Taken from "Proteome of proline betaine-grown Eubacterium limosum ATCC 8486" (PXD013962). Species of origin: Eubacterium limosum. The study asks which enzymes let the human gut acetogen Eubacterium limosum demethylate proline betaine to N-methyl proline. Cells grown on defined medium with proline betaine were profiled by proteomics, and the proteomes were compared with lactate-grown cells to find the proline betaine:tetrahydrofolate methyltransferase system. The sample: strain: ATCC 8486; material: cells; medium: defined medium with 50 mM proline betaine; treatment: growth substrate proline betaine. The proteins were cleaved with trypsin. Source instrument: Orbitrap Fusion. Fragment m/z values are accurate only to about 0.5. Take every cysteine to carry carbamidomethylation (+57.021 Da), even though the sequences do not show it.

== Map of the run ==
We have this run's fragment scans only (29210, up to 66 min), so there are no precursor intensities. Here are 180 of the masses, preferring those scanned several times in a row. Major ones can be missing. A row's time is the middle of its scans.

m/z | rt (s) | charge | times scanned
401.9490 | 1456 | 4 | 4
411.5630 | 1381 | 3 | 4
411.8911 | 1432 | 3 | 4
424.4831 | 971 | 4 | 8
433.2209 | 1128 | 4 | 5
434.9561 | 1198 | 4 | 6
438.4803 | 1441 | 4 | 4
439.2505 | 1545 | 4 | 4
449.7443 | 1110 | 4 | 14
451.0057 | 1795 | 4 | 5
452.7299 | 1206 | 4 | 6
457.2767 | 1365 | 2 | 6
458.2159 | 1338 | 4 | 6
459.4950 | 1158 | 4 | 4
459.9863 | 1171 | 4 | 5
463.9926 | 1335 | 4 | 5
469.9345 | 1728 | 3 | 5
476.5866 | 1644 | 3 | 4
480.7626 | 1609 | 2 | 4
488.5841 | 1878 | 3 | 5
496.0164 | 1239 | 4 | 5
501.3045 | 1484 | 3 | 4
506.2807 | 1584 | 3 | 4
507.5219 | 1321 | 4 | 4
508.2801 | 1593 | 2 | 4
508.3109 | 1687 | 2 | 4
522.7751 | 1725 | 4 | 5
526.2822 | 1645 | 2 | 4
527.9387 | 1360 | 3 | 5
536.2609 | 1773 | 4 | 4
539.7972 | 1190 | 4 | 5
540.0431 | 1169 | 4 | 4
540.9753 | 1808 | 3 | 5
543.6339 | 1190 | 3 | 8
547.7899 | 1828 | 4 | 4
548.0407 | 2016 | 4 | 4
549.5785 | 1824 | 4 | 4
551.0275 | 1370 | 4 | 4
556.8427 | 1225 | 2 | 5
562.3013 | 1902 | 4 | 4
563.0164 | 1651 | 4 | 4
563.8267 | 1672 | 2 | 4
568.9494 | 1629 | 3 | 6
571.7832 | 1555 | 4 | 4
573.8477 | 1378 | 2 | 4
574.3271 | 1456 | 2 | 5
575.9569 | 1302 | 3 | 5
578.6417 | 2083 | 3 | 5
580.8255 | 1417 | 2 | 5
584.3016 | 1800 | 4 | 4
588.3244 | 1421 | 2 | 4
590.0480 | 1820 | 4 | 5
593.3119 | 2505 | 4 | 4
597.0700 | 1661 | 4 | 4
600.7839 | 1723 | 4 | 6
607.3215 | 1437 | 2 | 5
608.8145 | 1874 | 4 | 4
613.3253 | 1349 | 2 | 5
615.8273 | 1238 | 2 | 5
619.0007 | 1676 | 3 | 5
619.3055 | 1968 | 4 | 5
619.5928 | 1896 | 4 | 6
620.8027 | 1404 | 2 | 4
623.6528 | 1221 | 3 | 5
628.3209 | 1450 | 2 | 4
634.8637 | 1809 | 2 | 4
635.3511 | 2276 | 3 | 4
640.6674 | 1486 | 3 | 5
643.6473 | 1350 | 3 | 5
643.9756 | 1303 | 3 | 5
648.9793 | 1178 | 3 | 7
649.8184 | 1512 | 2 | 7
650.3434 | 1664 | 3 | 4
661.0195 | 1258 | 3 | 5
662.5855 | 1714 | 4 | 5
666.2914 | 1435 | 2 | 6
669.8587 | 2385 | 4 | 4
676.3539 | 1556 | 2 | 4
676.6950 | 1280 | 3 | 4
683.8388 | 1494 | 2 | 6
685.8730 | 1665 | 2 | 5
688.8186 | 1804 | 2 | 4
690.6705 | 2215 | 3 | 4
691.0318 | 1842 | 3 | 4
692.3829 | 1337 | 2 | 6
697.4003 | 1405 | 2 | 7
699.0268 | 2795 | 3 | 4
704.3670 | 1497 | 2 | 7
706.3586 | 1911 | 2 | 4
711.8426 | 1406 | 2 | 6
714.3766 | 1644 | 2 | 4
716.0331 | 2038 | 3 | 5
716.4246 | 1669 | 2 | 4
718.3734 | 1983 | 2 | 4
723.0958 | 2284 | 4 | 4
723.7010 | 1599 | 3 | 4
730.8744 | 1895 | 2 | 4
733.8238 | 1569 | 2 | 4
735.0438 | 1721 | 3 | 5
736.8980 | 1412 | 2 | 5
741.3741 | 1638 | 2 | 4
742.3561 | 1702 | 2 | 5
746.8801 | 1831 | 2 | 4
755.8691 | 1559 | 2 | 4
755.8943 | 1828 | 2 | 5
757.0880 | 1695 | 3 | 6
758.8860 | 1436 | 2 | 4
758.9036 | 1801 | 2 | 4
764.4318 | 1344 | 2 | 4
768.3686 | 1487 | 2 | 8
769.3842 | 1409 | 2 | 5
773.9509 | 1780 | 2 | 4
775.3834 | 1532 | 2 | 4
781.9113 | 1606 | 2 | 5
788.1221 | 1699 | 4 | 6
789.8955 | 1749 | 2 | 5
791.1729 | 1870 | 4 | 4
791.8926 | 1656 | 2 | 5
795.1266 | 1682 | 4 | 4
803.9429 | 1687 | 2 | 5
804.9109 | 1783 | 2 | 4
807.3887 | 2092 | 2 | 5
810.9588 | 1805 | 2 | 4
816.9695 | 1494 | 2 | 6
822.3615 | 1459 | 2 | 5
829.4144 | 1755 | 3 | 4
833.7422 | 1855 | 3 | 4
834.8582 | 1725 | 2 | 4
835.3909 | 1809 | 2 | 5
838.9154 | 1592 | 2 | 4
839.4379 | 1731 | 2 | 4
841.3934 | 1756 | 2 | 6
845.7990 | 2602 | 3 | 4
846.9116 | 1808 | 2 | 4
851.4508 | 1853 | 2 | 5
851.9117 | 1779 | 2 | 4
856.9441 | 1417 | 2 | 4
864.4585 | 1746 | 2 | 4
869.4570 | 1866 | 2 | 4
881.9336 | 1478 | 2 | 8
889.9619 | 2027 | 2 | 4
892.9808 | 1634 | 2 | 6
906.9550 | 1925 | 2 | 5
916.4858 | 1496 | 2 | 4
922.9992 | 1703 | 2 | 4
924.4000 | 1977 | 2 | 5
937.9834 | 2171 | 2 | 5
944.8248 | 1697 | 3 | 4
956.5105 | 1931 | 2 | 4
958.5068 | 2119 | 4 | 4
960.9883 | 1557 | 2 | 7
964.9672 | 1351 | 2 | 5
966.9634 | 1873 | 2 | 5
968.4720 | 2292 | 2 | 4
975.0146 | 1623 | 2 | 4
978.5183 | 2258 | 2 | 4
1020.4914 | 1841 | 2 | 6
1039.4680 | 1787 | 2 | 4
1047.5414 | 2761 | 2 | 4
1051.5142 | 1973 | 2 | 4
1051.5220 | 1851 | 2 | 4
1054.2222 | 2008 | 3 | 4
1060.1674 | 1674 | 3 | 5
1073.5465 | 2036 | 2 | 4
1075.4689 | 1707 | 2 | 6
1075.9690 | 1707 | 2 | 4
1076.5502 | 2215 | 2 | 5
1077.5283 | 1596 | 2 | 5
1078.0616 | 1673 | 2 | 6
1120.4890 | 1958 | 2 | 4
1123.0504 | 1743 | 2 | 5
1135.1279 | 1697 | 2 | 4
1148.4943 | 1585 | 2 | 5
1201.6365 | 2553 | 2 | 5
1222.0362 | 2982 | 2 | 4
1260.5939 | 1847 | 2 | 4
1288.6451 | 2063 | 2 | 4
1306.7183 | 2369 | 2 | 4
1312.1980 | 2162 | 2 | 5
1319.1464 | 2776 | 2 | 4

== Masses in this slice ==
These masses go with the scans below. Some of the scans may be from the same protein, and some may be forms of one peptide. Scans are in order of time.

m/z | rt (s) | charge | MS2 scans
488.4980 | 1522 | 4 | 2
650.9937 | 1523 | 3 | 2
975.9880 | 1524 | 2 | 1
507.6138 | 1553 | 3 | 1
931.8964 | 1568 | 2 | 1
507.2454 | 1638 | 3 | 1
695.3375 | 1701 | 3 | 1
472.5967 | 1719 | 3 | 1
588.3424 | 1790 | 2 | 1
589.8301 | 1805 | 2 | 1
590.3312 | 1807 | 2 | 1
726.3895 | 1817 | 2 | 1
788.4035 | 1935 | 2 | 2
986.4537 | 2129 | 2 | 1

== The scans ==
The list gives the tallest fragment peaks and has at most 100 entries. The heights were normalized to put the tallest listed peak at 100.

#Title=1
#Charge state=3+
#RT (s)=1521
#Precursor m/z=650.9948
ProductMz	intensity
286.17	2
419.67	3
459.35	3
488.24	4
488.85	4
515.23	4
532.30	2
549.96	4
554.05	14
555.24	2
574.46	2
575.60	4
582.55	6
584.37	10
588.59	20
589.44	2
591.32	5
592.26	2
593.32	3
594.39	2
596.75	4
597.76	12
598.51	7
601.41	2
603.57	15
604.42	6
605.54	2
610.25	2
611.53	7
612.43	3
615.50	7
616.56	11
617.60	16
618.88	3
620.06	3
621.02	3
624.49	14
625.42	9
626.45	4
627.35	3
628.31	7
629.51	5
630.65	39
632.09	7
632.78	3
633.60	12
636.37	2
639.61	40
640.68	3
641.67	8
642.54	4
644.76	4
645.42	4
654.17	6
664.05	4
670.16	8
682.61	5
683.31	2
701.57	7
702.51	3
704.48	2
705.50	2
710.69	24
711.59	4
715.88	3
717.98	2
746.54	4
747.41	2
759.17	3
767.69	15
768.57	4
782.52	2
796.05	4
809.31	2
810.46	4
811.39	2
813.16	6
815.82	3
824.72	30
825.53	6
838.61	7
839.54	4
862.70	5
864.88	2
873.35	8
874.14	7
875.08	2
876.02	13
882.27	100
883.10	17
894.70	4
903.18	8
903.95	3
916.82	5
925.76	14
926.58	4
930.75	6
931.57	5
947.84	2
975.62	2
Proposed peptides:
#1 TSDNNLTVMHHLEALQK, very strong
Protein: Dihydropteroate synthase (B2M23_09825, A0AAC9W3E6)
Fragment annotation: 882.27 -> y15^2, 824.72 -> y14^2, 710.69 -> y12^2, 588.59 -> y15^3 or y5, 617.60 -> y16^3 or b11-17^2, 603.57 -> y10^2, 767.69 -> y13^2, 925.76 -> y16^2, 554.05 -> y9^2, 459.35 -> y4, 532.30 -> b5, 975.62 -> y8

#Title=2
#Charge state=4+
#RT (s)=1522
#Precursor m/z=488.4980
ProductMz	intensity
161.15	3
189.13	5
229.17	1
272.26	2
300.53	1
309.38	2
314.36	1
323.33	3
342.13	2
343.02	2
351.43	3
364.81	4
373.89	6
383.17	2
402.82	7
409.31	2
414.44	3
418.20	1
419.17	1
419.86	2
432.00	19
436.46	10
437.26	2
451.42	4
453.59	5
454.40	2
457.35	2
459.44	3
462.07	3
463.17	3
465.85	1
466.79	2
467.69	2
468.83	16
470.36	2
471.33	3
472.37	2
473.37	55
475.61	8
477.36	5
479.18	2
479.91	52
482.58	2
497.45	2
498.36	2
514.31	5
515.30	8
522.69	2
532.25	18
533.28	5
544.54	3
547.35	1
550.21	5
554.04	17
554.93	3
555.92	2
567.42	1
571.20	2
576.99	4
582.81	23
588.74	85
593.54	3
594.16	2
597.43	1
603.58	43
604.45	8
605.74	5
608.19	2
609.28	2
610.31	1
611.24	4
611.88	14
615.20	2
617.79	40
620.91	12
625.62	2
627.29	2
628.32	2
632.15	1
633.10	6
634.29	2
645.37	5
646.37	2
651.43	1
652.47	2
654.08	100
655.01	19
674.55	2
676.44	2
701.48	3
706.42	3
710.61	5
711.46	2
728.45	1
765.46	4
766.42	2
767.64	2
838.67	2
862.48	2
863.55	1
The same neutral mass as scan 1, at another charge and at about the same time. Recurring here: scan 1's b5, y4, y9^2, y10^2, y12^2 and y13^2.
Proposed peptides:
#1 TSDNNLTVMHHLEALQK, very strong
Protein: Dihydropteroate synthase (B2M23_09825, A0AAC9W3E6)
Fragment annotation: 654.08 -> y11^2, 588.74 -> y15^3, 479.91 -> b9-18^2, 603.58 -> y10^2, 617.79 -> y16^3, 532.25 -> b5, 554.04 -> y9^2, 436.46 -> y11^3, 710.61 -> y12^2, 189.13 -> b2, 645.37 -> b6, 533.28 -> b5+i, 459.44 -> y4, 701.48 -> y6, 161.15 -> a2, 628.32 -> b6-17, 767.64 -> y13^2, 646.37 -> b6+i

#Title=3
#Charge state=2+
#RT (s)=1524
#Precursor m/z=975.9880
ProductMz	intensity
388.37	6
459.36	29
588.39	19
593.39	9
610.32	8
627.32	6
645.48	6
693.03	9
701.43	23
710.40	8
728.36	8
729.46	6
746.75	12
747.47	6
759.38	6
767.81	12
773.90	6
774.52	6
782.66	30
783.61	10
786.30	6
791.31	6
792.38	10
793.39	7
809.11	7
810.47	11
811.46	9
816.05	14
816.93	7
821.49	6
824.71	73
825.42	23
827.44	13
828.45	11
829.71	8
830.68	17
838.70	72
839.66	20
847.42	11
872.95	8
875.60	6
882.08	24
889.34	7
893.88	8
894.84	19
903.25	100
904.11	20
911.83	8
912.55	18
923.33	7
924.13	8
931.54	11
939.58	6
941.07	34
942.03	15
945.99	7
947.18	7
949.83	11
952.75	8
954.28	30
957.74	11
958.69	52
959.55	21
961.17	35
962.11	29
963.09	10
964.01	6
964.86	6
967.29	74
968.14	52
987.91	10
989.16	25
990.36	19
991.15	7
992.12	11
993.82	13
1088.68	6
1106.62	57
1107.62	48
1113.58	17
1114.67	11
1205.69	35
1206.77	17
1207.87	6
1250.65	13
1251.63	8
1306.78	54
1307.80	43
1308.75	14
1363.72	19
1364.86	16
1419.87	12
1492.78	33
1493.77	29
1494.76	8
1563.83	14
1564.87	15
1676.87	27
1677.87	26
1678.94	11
Same neutral mass as scan 1, in a different charge state and at about the same time. The peaks in common include that scan's y4, y12^2, y14^2 and y15^2.
Proposed peptides:
#1 TSDNNLTVMHHLEALQK, very strong
Protein: Dihydropteroate synthase (B2M23_09825, A0AAC9W3E6)
Fragment annotation: 903.25 -> b16^2, 967.29 -> p-18^2, 824.71 -> y14^2, 838.70 -> y7, 1106.62 -> y9, 1306.78 -> y11, 1107.62 -> y9+i, 1307.80 -> y11+i, 1205.69 -> y10, 1492.78 -> b13, 782.66 -> b14^2, 459.36 -> y4, 1493.77 -> b13+i, 1676.87 -> b15, 1677.87 -> b15+i, 882.08 -> y15^2, 701.43 -> y6, 839.66 -> y7+i, 588.39 -> y5, 1363.72 -> b12, 1113.58 -> b10, 1206.77 -> y10+i, 1364.86 -> b12+i, 1564.87 -> b14+i, 1563.83 -> b14, 827.44 -> b8-18, 1250.65 -> b11, 1419.87 -> y12, 1114.67 -> b10+i, 728.36 -> b7-18, 710.40 -> y12^2, 1251.63 -> b11+i, 872.95 -> y15-18^2, 627.32 -> b6-18, 1088.68 -> y9-18, 821.49 -> y7-17, 388.37 -> y3

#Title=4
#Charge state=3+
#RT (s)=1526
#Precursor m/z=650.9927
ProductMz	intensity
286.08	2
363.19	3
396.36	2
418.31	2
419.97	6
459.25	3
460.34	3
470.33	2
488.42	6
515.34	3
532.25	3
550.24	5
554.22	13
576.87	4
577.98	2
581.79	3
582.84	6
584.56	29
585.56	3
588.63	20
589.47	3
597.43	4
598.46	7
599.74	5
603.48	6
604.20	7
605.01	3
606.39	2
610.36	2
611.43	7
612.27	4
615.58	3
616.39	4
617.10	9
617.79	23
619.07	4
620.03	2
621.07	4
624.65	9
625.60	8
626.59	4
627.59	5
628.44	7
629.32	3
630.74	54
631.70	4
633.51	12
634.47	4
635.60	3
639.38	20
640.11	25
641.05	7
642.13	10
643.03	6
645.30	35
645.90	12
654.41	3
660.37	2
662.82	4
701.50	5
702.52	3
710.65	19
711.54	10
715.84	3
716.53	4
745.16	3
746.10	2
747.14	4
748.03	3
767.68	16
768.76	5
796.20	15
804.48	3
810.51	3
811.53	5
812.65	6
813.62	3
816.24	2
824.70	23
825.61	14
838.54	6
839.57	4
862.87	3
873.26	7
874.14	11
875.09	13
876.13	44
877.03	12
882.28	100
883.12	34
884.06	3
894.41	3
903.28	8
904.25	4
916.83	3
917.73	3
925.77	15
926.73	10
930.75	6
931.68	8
The same neutral mass as scan 3, in a different charge state and at about the same time. Recurring here: that scan's b16^2, y4, y7, y12^2, y14^2 and y15^2.
Proposed peptides:
#1 TSDNNLTVMHHLEALQK, very strong
Protein: Dihydropteroate synthase (B2M23_09825, A0AAC9W3E6)
Fragment annotation: 882.28 -> y15^2, 824.70 -> y14^2, 588.63 -> y15^3 or y5, 710.65 -> y12^2, 767.68 -> y13^2, 925.77 -> y16^2, 903.28 -> b16^2, 838.54 -> y7, 839.57 -> y7+i, 459.25 -> y4, 532.25 -> b5

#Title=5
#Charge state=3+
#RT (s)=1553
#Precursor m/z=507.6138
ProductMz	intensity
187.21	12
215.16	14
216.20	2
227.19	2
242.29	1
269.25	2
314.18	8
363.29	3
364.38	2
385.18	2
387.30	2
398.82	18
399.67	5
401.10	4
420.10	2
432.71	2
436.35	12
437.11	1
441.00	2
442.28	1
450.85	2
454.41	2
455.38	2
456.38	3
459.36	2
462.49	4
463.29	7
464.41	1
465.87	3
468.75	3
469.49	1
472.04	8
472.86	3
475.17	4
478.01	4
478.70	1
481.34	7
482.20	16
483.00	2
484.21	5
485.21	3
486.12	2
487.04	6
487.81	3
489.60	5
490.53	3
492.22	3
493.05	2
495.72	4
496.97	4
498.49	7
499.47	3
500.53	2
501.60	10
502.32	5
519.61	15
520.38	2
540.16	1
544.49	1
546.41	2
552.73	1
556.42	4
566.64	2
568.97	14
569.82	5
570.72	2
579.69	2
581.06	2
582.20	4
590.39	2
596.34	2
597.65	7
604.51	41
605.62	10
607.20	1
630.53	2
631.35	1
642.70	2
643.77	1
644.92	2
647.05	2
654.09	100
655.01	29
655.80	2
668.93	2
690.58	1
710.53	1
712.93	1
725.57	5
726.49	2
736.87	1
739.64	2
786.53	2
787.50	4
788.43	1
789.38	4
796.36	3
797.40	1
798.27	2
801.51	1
Proposed peptides:
#1 TLVAVLKPYSNCR, very strong
Protein: site-specific DNA-methyltransferase (adenine-specific) (B2M23_14865, A0AAC9QVF6)
Fragment annotation: 654.09 -> y11^2, 604.51 -> y10^2, 398.82 -> y6^2, 519.61 -> y8^2, 568.97 -> y9^2, 215.16 -> b2, 187.21 -> a2, 436.35 -> y11^3, 501.60 -> p-18^3, 314.18 -> b3, 725.57 -> b7, 796.36 -> y6, 385.18 -> b4, 726.49 -> b7+i, 797.40 -> y6+i

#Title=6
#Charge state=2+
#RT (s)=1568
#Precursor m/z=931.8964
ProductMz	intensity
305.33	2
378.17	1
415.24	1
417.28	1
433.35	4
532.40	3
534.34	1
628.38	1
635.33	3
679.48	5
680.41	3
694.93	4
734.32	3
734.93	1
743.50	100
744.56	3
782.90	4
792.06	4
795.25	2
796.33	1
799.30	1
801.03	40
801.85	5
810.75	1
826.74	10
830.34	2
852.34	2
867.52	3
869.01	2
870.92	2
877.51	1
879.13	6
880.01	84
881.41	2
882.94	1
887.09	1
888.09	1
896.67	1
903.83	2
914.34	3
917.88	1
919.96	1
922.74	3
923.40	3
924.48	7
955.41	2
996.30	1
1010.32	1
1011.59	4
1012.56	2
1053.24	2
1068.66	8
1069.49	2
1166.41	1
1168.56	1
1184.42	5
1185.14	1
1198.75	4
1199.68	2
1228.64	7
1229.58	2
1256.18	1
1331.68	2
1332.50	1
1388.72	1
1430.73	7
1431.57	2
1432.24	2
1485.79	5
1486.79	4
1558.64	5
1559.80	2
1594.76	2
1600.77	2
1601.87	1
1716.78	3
Proposed peptides:
#1 VYDPCCGSGGMFVQSAK, very strong
Protein: site-specific DNA-methyltransferase (adenine-specific) (B2M23_14865, A0AAC9QVF6)
Fragment annotation: 743.50 -> y14^2, 801.03 -> y15^2, 1068.66 -> y11, 1228.64 -> y12, 924.48 -> y9, 1430.73 -> b13, 1558.64 -> b14, 679.48 -> y6, 1485.79 -> y14, 1184.42 -> b11, 694.93 -> y13^2, 792.06 -> y15-18^2, 1486.79 -> y14+i, 1011.59 -> y10, 433.35 -> y4, 1716.78 -> b16, 532.40 -> y5, 867.52 -> y8, 635.33 -> b5, 795.25 -> b6, 1431.57 -> b13+i, 1069.49 -> y11+i, 1559.80 -> b14+i, 305.33 -> y3, 1229.58 -> y12+i, 1012.56 -> y10+i, 796.33 -> b6+i

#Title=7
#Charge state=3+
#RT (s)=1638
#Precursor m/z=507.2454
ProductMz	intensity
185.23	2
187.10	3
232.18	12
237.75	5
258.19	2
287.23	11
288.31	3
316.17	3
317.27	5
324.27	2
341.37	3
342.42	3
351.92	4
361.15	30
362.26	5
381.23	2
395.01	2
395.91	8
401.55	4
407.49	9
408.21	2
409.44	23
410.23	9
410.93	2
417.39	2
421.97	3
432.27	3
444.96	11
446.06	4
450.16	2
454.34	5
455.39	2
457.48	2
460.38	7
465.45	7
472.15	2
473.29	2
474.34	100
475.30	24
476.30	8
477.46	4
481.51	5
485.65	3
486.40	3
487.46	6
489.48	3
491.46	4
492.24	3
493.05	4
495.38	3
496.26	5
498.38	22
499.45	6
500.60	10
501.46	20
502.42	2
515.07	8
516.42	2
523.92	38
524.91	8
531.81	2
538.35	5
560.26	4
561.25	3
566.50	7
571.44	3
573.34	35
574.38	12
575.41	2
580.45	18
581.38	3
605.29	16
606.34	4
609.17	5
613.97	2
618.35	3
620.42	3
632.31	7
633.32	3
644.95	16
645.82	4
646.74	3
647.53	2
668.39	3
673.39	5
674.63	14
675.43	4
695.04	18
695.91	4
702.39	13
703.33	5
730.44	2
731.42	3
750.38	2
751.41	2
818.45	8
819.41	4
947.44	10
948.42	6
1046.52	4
Proposed peptides:
#1 MGKDEAWEVIEGR, very strong
Protein: Probable GTP-binding protein EngB (engB, A0AAC9QU64)
Fragment annotation: 474.34 -> y4, 523.92 -> b9^2, 573.34 -> y5, 361.15 -> y3, 475.30 -> y4+i, 501.46 -> p-18^3, 695.04 -> y12^2, 580.45 -> b10^2, 644.95 -> b11^2, 702.39 -> y6, 574.38 -> y5+i, 232.18 -> y2, 287.23 -> y5^2, 444.96 -> y7^2, 947.44 -> b8, 818.45 -> b7, 632.31 -> b6, 948.42 -> b8+i, 317.27 -> b3, 362.26 -> y3+i, 703.33 -> y6+i, 1046.52 -> b9, 819.41 -> b7+i, 633.32 -> b6+i, 432.27 -> b4

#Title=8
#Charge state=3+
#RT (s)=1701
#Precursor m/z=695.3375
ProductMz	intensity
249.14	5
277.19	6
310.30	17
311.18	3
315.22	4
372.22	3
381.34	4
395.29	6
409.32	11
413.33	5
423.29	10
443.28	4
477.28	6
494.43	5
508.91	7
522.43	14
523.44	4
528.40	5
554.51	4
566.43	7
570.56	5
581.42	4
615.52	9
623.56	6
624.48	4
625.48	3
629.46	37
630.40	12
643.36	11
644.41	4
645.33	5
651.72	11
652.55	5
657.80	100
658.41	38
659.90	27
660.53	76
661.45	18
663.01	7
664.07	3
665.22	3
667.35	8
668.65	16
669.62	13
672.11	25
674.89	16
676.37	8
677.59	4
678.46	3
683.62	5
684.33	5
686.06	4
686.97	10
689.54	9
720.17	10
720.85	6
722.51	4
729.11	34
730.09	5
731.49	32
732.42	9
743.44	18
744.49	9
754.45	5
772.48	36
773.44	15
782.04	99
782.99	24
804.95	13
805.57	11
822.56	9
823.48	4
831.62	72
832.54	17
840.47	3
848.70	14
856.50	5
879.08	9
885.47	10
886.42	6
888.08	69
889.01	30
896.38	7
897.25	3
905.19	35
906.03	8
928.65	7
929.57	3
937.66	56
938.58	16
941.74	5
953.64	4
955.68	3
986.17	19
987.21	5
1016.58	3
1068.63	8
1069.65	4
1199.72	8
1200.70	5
Proposed peptides:
#1 IPVLVTAGSDDMIEDDHTR, very strong
Protein: Alpha/beta hydrolase (B2M23_02055, A0AAC9W1V3)
Fragment annotation: 657.80 -> y18^3, 782.04 -> y14^2, 831.62 -> y15^2, 888.08 -> y16^2, 937.66 -> y17^2, 772.48 -> y6, 905.19 -> b17^2, 731.49 -> y13^2, 986.17 -> y18^2, 310.30 -> b3, 773.44 -> y6+i, 522.43 -> b5, 643.36 -> y5, 885.47 -> y7, 423.29 -> b4, 686.97 -> y12-18^2, 822.56 -> y15-18^2, 879.08 -> y16-18^2, 689.54 -> p-18^3, 1199.72 -> b12, 667.35 -> y11^2, 1068.63 -> b11, 566.43 -> y9^2, 886.42 -> y7+i, 1200.70 -> b12+i, 528.40 -> y4, 413.33 -> y3, 644.41 -> y5+i, 953.64 -> b10, 1069.65 -> b11+i, 523.44 -> b5+i, 955.68 -> b18^2, 1016.58 -> y8

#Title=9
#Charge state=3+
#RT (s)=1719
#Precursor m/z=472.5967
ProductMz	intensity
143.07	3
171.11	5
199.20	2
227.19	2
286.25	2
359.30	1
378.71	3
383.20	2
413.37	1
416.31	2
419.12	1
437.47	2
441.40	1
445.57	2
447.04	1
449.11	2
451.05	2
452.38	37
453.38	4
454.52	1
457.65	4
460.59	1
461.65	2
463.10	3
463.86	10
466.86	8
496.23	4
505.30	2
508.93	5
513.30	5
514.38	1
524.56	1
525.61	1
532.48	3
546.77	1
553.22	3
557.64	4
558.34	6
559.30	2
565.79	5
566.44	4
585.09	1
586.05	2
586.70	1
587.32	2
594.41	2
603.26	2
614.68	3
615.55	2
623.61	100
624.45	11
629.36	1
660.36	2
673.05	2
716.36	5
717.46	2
Proposed peptides:
#1 AVDNIFNTLRPR, very strong
Protein: Probable GTP-binding protein EngB (engB, A0AAC9QU64)
Fragment annotation: 623.61 -> y10^2, 452.38 -> y7^2, 466.86 -> p-18^3, 565.79 -> y9^2, 171.11 -> b2, 508.93 -> y8^2, 513.30 -> b5, 496.23 -> b5-17, 143.07 -> a2, 660.36 -> b6, 514.38 -> b5+i

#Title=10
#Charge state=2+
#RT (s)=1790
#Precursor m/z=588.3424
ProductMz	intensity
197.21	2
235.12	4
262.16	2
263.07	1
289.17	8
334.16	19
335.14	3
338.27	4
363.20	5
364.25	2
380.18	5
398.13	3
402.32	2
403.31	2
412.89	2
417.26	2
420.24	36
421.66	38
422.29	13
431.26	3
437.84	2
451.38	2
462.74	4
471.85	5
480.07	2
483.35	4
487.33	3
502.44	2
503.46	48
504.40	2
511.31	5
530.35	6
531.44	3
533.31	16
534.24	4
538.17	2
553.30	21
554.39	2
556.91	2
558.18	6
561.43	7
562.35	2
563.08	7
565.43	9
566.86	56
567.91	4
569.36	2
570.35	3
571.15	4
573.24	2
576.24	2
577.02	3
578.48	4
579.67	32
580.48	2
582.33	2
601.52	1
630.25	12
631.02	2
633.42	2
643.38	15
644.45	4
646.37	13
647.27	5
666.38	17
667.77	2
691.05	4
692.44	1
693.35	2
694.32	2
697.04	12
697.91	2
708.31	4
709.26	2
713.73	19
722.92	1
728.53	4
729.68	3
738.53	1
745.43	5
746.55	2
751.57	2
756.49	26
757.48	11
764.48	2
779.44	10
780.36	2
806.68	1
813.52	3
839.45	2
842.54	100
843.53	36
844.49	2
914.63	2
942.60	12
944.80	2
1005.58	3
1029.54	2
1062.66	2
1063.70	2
Proposed peptides:
#1 LGYPVLLGTSR, very strong
Protein: Dihydropteroate synthase (B2M23_09825, A0AAC9W3E6)
Fragment annotation: 842.54 -> y8, 503.46 -> y9^2, 421.66 -> y8^2, 843.53 -> y8+i, 420.24 -> y4, 579.67 -> p-18^2, 756.49 -> b7, 334.16 -> b3, 533.31 -> y5, 643.38 -> b6, 646.37 -> y6, 757.48 -> b7+i, 530.35 -> b5, 363.20 -> y3, 745.43 -> y7, 647.27 -> y6+i, 534.24 -> y5+i, 644.45 -> b6+i, 813.52 -> b8, 431.26 -> b4, 1005.58 -> y9, 531.44 -> b5+i, 1062.66 -> y10, 364.25 -> y3+i, 746.55 -> y7+i, 1063.70 -> y10+i

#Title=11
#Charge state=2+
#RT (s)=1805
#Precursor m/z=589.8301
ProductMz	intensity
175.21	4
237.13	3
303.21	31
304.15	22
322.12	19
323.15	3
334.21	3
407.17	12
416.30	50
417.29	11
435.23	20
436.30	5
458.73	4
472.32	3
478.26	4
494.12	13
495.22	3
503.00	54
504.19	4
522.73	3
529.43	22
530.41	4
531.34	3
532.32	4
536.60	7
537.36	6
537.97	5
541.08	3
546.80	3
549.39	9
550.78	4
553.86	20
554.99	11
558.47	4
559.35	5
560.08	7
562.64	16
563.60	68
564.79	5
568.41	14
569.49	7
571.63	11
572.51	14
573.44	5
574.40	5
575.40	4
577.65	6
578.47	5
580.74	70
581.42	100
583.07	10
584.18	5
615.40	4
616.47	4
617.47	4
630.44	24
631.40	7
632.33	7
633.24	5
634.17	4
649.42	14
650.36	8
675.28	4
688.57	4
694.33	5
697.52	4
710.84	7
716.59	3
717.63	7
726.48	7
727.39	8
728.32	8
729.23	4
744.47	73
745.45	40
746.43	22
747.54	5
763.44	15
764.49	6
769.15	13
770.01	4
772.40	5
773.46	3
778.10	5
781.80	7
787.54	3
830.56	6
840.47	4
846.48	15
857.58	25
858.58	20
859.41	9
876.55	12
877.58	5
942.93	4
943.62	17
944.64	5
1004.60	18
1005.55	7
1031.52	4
Proposed peptides:
#1 SSFINTLIQR, very strong
Protein: Probable GTP-binding protein EngB (engB, A0AAC9QU64)
Fragment annotation: 744.47 -> y6, 580.74 -> p-18^2, 503.00 -> y8^2, 416.30 -> y3, 745.45 -> y6+i, 303.21 -> y2, 857.58 -> y7, 630.44 -> y5, 529.43 -> y4, 435.23 -> b4, 322.12 -> b3, 1004.60 -> y8 or b9, 763.44 -> b7, 407.17 -> a4, 876.55 -> b8, 549.39 -> b5, 650.36 -> b6, 631.40 -> y5+i, 726.48 -> y6-18, 764.49 -> b7+i, 436.30 -> b4+i, 877.58 -> b8+i, 530.41 -> y4+i, 532.32 -> b5-17

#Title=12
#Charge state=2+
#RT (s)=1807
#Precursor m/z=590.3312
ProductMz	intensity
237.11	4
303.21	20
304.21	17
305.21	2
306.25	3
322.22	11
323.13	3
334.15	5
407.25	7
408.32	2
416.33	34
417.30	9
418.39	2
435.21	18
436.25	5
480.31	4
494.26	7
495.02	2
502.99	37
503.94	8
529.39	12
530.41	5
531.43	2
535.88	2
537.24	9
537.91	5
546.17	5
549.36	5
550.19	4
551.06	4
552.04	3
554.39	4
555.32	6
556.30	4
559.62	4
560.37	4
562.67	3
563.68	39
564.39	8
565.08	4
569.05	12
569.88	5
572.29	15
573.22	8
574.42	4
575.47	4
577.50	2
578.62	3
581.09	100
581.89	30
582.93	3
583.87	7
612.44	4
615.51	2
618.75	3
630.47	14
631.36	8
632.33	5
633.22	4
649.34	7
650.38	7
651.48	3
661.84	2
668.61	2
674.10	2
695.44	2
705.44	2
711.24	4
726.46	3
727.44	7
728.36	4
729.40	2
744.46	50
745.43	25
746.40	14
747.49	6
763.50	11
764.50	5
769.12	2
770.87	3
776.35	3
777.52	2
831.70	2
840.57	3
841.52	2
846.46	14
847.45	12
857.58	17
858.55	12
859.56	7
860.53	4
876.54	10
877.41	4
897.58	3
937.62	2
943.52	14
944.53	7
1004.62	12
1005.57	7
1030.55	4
Proposed peptides:
#1 SSFINTLIQR picked at isotope +1, very strong
Protein: Probable GTP-binding protein EngB (engB, A0AAC9QU64)
Fragment annotation: 581.09 -> p-18^2, 744.46 -> y6, 502.99 -> y8^2, 416.33 -> y3, 303.21 -> y2, 435.21 -> b4, 857.58 -> y7, 630.47 -> y5, 1004.62 -> y8 or b9, 529.39 -> y4, 322.22 -> b3, 763.50 -> b7, 876.54 -> b8, 407.25 -> a4, 727.44 -> y6-17, 530.41 -> y4+i, 549.36 -> b5, 764.50 -> b7+i, 436.25 -> b4+i, 877.41 -> b8+i, 612.44 -> y5-18, 726.46 -> y6-18, 840.57 -> y7-17

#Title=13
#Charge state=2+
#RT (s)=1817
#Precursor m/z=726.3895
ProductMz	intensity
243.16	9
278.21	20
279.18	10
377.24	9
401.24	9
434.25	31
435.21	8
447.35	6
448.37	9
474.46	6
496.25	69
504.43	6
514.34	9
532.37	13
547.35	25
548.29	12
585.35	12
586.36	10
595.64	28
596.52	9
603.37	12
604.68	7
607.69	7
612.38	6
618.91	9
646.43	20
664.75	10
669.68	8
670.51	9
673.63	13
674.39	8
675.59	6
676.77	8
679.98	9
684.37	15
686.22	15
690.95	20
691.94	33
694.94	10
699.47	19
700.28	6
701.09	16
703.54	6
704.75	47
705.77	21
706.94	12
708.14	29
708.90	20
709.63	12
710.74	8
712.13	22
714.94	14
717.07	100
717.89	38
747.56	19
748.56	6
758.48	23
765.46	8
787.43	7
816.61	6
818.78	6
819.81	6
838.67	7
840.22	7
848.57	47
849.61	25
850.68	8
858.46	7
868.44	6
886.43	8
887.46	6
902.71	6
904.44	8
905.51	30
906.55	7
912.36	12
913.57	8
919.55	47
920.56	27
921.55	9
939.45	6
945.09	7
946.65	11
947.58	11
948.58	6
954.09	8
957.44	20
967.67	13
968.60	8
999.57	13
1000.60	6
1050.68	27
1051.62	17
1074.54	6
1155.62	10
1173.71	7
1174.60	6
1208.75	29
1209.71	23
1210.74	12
Proposed peptides:
#1 LEGTMATTVIGVMK picked at isotope +1, very strong
Protein: Dihydropteroate synthase (B2M23_09825, A0AAC9W3E6)
Fragment annotation: 717.07 -> p-18^2, 919.55 -> y9, 848.57 -> y8, 434.25 -> y4, 1208.75 -> y12, 1050.68 -> y10, 920.56 -> y9+i, 547.35 -> y5, 849.61 -> y8+i, 1209.71 -> y12+i, 646.43 -> y6, 278.21 -> y2, 747.56 -> y7, 1051.62 -> y10+i, 532.37 -> b5, 999.57 -> b10-18, 585.35 -> b6-18, 548.29 -> y5+i, 603.37 -> b6, 1155.62 -> b12-18, 514.34 -> b5-18, 377.24 -> y3, 401.24 -> b4, 243.16 -> b2, 904.44 -> b9, 886.43 -> b9-18, 435.21 -> y4+i, 1173.71 -> b12, 787.43 -> b8-18, 1174.60 -> b12+i, 504.43 -> a5, 748.56 -> y7+i, 887.46 -> b9-18+i, 1074.54 -> b11

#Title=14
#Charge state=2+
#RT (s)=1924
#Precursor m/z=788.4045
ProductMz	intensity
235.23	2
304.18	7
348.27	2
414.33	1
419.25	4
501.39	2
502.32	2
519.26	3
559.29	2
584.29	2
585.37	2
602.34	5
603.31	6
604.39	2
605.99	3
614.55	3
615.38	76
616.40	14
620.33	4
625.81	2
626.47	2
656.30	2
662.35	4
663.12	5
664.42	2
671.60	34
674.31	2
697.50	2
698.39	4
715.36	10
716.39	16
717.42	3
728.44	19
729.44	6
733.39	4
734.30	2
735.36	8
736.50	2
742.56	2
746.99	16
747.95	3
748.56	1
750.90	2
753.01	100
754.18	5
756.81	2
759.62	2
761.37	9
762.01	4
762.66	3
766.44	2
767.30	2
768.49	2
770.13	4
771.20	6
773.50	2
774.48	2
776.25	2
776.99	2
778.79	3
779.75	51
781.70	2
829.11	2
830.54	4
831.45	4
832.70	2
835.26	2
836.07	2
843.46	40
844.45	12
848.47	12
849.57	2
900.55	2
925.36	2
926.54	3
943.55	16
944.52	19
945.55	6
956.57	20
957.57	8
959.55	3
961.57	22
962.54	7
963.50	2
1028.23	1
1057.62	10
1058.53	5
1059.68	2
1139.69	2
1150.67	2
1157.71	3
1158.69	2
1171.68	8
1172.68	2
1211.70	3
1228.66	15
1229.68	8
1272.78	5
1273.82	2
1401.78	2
Proposed peptides:
#1 SFIGNTLDLPVDER, very strong
Protein: Dihydropteroate synthase (B2M23_09825, A0AAC9W3E6)
Fragment annotation: 615.38 -> y5, 779.75 -> p-18^2, 843.46 -> y7, 671.60 -> y12^2, 961.57 -> b9, 956.57 -> y8, 728.44 -> y6, 944.52 -> b9-17, 943.55 -> b9-18, 716.39 -> b7-17, 1228.66 -> y11, 616.40 -> y5+i, 848.47 -> b8, 844.45 -> y7+i, 715.36 -> b7-18, 1057.62 -> y9, 1229.68 -> y11+i, 957.57 -> y8+i, 1171.68 -> y10, 962.54 -> b9+i, 304.18 -> y2, 945.55 -> b9-17+i, 729.44 -> y6+i, 603.31 -> b6-17, 1272.78 -> b12, 602.34 -> b6-18, 830.54 -> b8-18, 419.25 -> y3, 620.33 -> b6, 733.39 -> b7, 717.42 -> b7-17+i, 1211.70 -> y11-17, 1157.71 -> b11, 519.26 -> b5, 1273.82 -> b12+i, 849.57 -> b8+i, 1401.78 -> b13, 1172.68 -> y10+i, 734.30 -> b7+i, 604.39 -> b6-17+i, 1139.69 -> b11-18, 1158.69 -> b11+i

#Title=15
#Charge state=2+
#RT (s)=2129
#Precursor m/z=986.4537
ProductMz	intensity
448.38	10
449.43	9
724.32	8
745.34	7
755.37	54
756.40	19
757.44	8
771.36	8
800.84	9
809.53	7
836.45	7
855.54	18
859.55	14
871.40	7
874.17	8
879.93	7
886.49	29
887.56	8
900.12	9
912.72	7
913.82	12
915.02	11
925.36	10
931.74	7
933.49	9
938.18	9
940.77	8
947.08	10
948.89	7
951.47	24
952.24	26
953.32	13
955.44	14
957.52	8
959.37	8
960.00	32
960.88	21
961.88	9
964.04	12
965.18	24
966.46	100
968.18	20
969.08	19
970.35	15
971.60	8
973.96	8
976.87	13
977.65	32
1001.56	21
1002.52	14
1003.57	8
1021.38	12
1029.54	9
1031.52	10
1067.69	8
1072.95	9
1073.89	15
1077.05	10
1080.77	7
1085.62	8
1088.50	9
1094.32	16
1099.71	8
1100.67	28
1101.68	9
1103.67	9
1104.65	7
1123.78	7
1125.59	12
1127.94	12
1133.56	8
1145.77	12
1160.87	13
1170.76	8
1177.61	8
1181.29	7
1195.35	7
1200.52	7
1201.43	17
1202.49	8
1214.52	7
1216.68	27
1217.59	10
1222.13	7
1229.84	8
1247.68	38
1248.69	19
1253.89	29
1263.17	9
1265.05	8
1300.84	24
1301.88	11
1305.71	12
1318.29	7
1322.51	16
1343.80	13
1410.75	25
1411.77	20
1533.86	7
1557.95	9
Proposed peptides:
#1 INDAFYFVDMPGYGYAK picked at isotope +1, very strong
Protein: Probable GTP-binding protein EngB (engB, A0AAC9QU64)
Fragment annotation: 755.37 -> y7, 1247.68 -> y11, 886.49 -> y8, 1100.67 -> y10, 1216.68 -> b10, 1410.75 -> y12, 1001.56 -> y9, 1411.77 -> y12+i, 756.40 -> y7+i, 1248.69 -> y11+i, 1002.52 -> y9+i, 1217.59 -> b10+i, 1101.68 -> y10+i, 1557.95 -> y13, 1085.62 -> b9, 887.56 -> y8+i, 724.32 -> b6, 1533.86 -> b13, 871.40 -> b7

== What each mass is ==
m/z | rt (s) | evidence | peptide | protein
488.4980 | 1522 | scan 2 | TSDNNLTVMHHLEALQK | Dihydropteroate synthase (A0AAC9W3E6)
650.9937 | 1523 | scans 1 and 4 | TSDNNLTVMHHLEALQK | Dihydropteroate synthase (A0AAC9W3E6)
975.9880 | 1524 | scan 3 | TSDNNLTVMHHLEALQK | Dihydropteroate synthase (A0AAC9W3E6)
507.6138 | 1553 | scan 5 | TLVAVLKPYSNCR | site-specific DNA-methyltransferase (adenine-specific) (A0AAC9QVF6)
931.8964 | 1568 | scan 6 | VYDPCCGSGGMFVQSAK | site-specific DNA-methyltransferase (adenine-specific) (A0AAC9QVF6)
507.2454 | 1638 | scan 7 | MGKDEAWEVIEGR | engB
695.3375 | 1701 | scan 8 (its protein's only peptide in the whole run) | IPVLVTAGSDDMIEDDHTR | Alpha/beta hydrolase (A0AAC9W1V3) (rests on one peptide)
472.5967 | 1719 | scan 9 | AVDNIFNTLRPR | engB
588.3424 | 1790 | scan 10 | LGYPVLLGTSR | Dihydropteroate synthase (A0AAC9W3E6)
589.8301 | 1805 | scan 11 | SSFINTLIQR | engB
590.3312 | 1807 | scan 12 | SSFINTLIQR picked at isotope +1 | engB
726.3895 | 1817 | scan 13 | LEGTMATTVIGVMK picked at isotope +1 | Dihydropteroate synthase (A0AAC9W3E6)
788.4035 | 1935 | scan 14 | SFIGNTLDLPVDER | Dihydropteroate synthase (A0AAC9W3E6)
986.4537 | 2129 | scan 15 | INDAFYFVDMPGYGYAK picked at isotope +1 | engB

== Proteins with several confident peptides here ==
- Scans 1, 2, 3, 4, 10, 13 and 14: 4 peptides of Dihydropteroate synthase (B2M23_09825, A0AAC9W3E6). These scans cover residues 186-213 and 215-242 of its 268 residues.
- Scans 5 and 6: 2 peptides of site-specific DNA-methyltransferase (adenine-specific) (B2M23_14865, A0AAC9QVF6). These scans cover residues 184-213 of its 501 residues.
- Scans 7, 9, 11, 12 and 15: 4 peptides of Probable GTP-binding protein EngB (engB, A0AAC9QU64). These scans cover residues 37-46, 67-83, 155-166 and 180-192 of its 193 residues.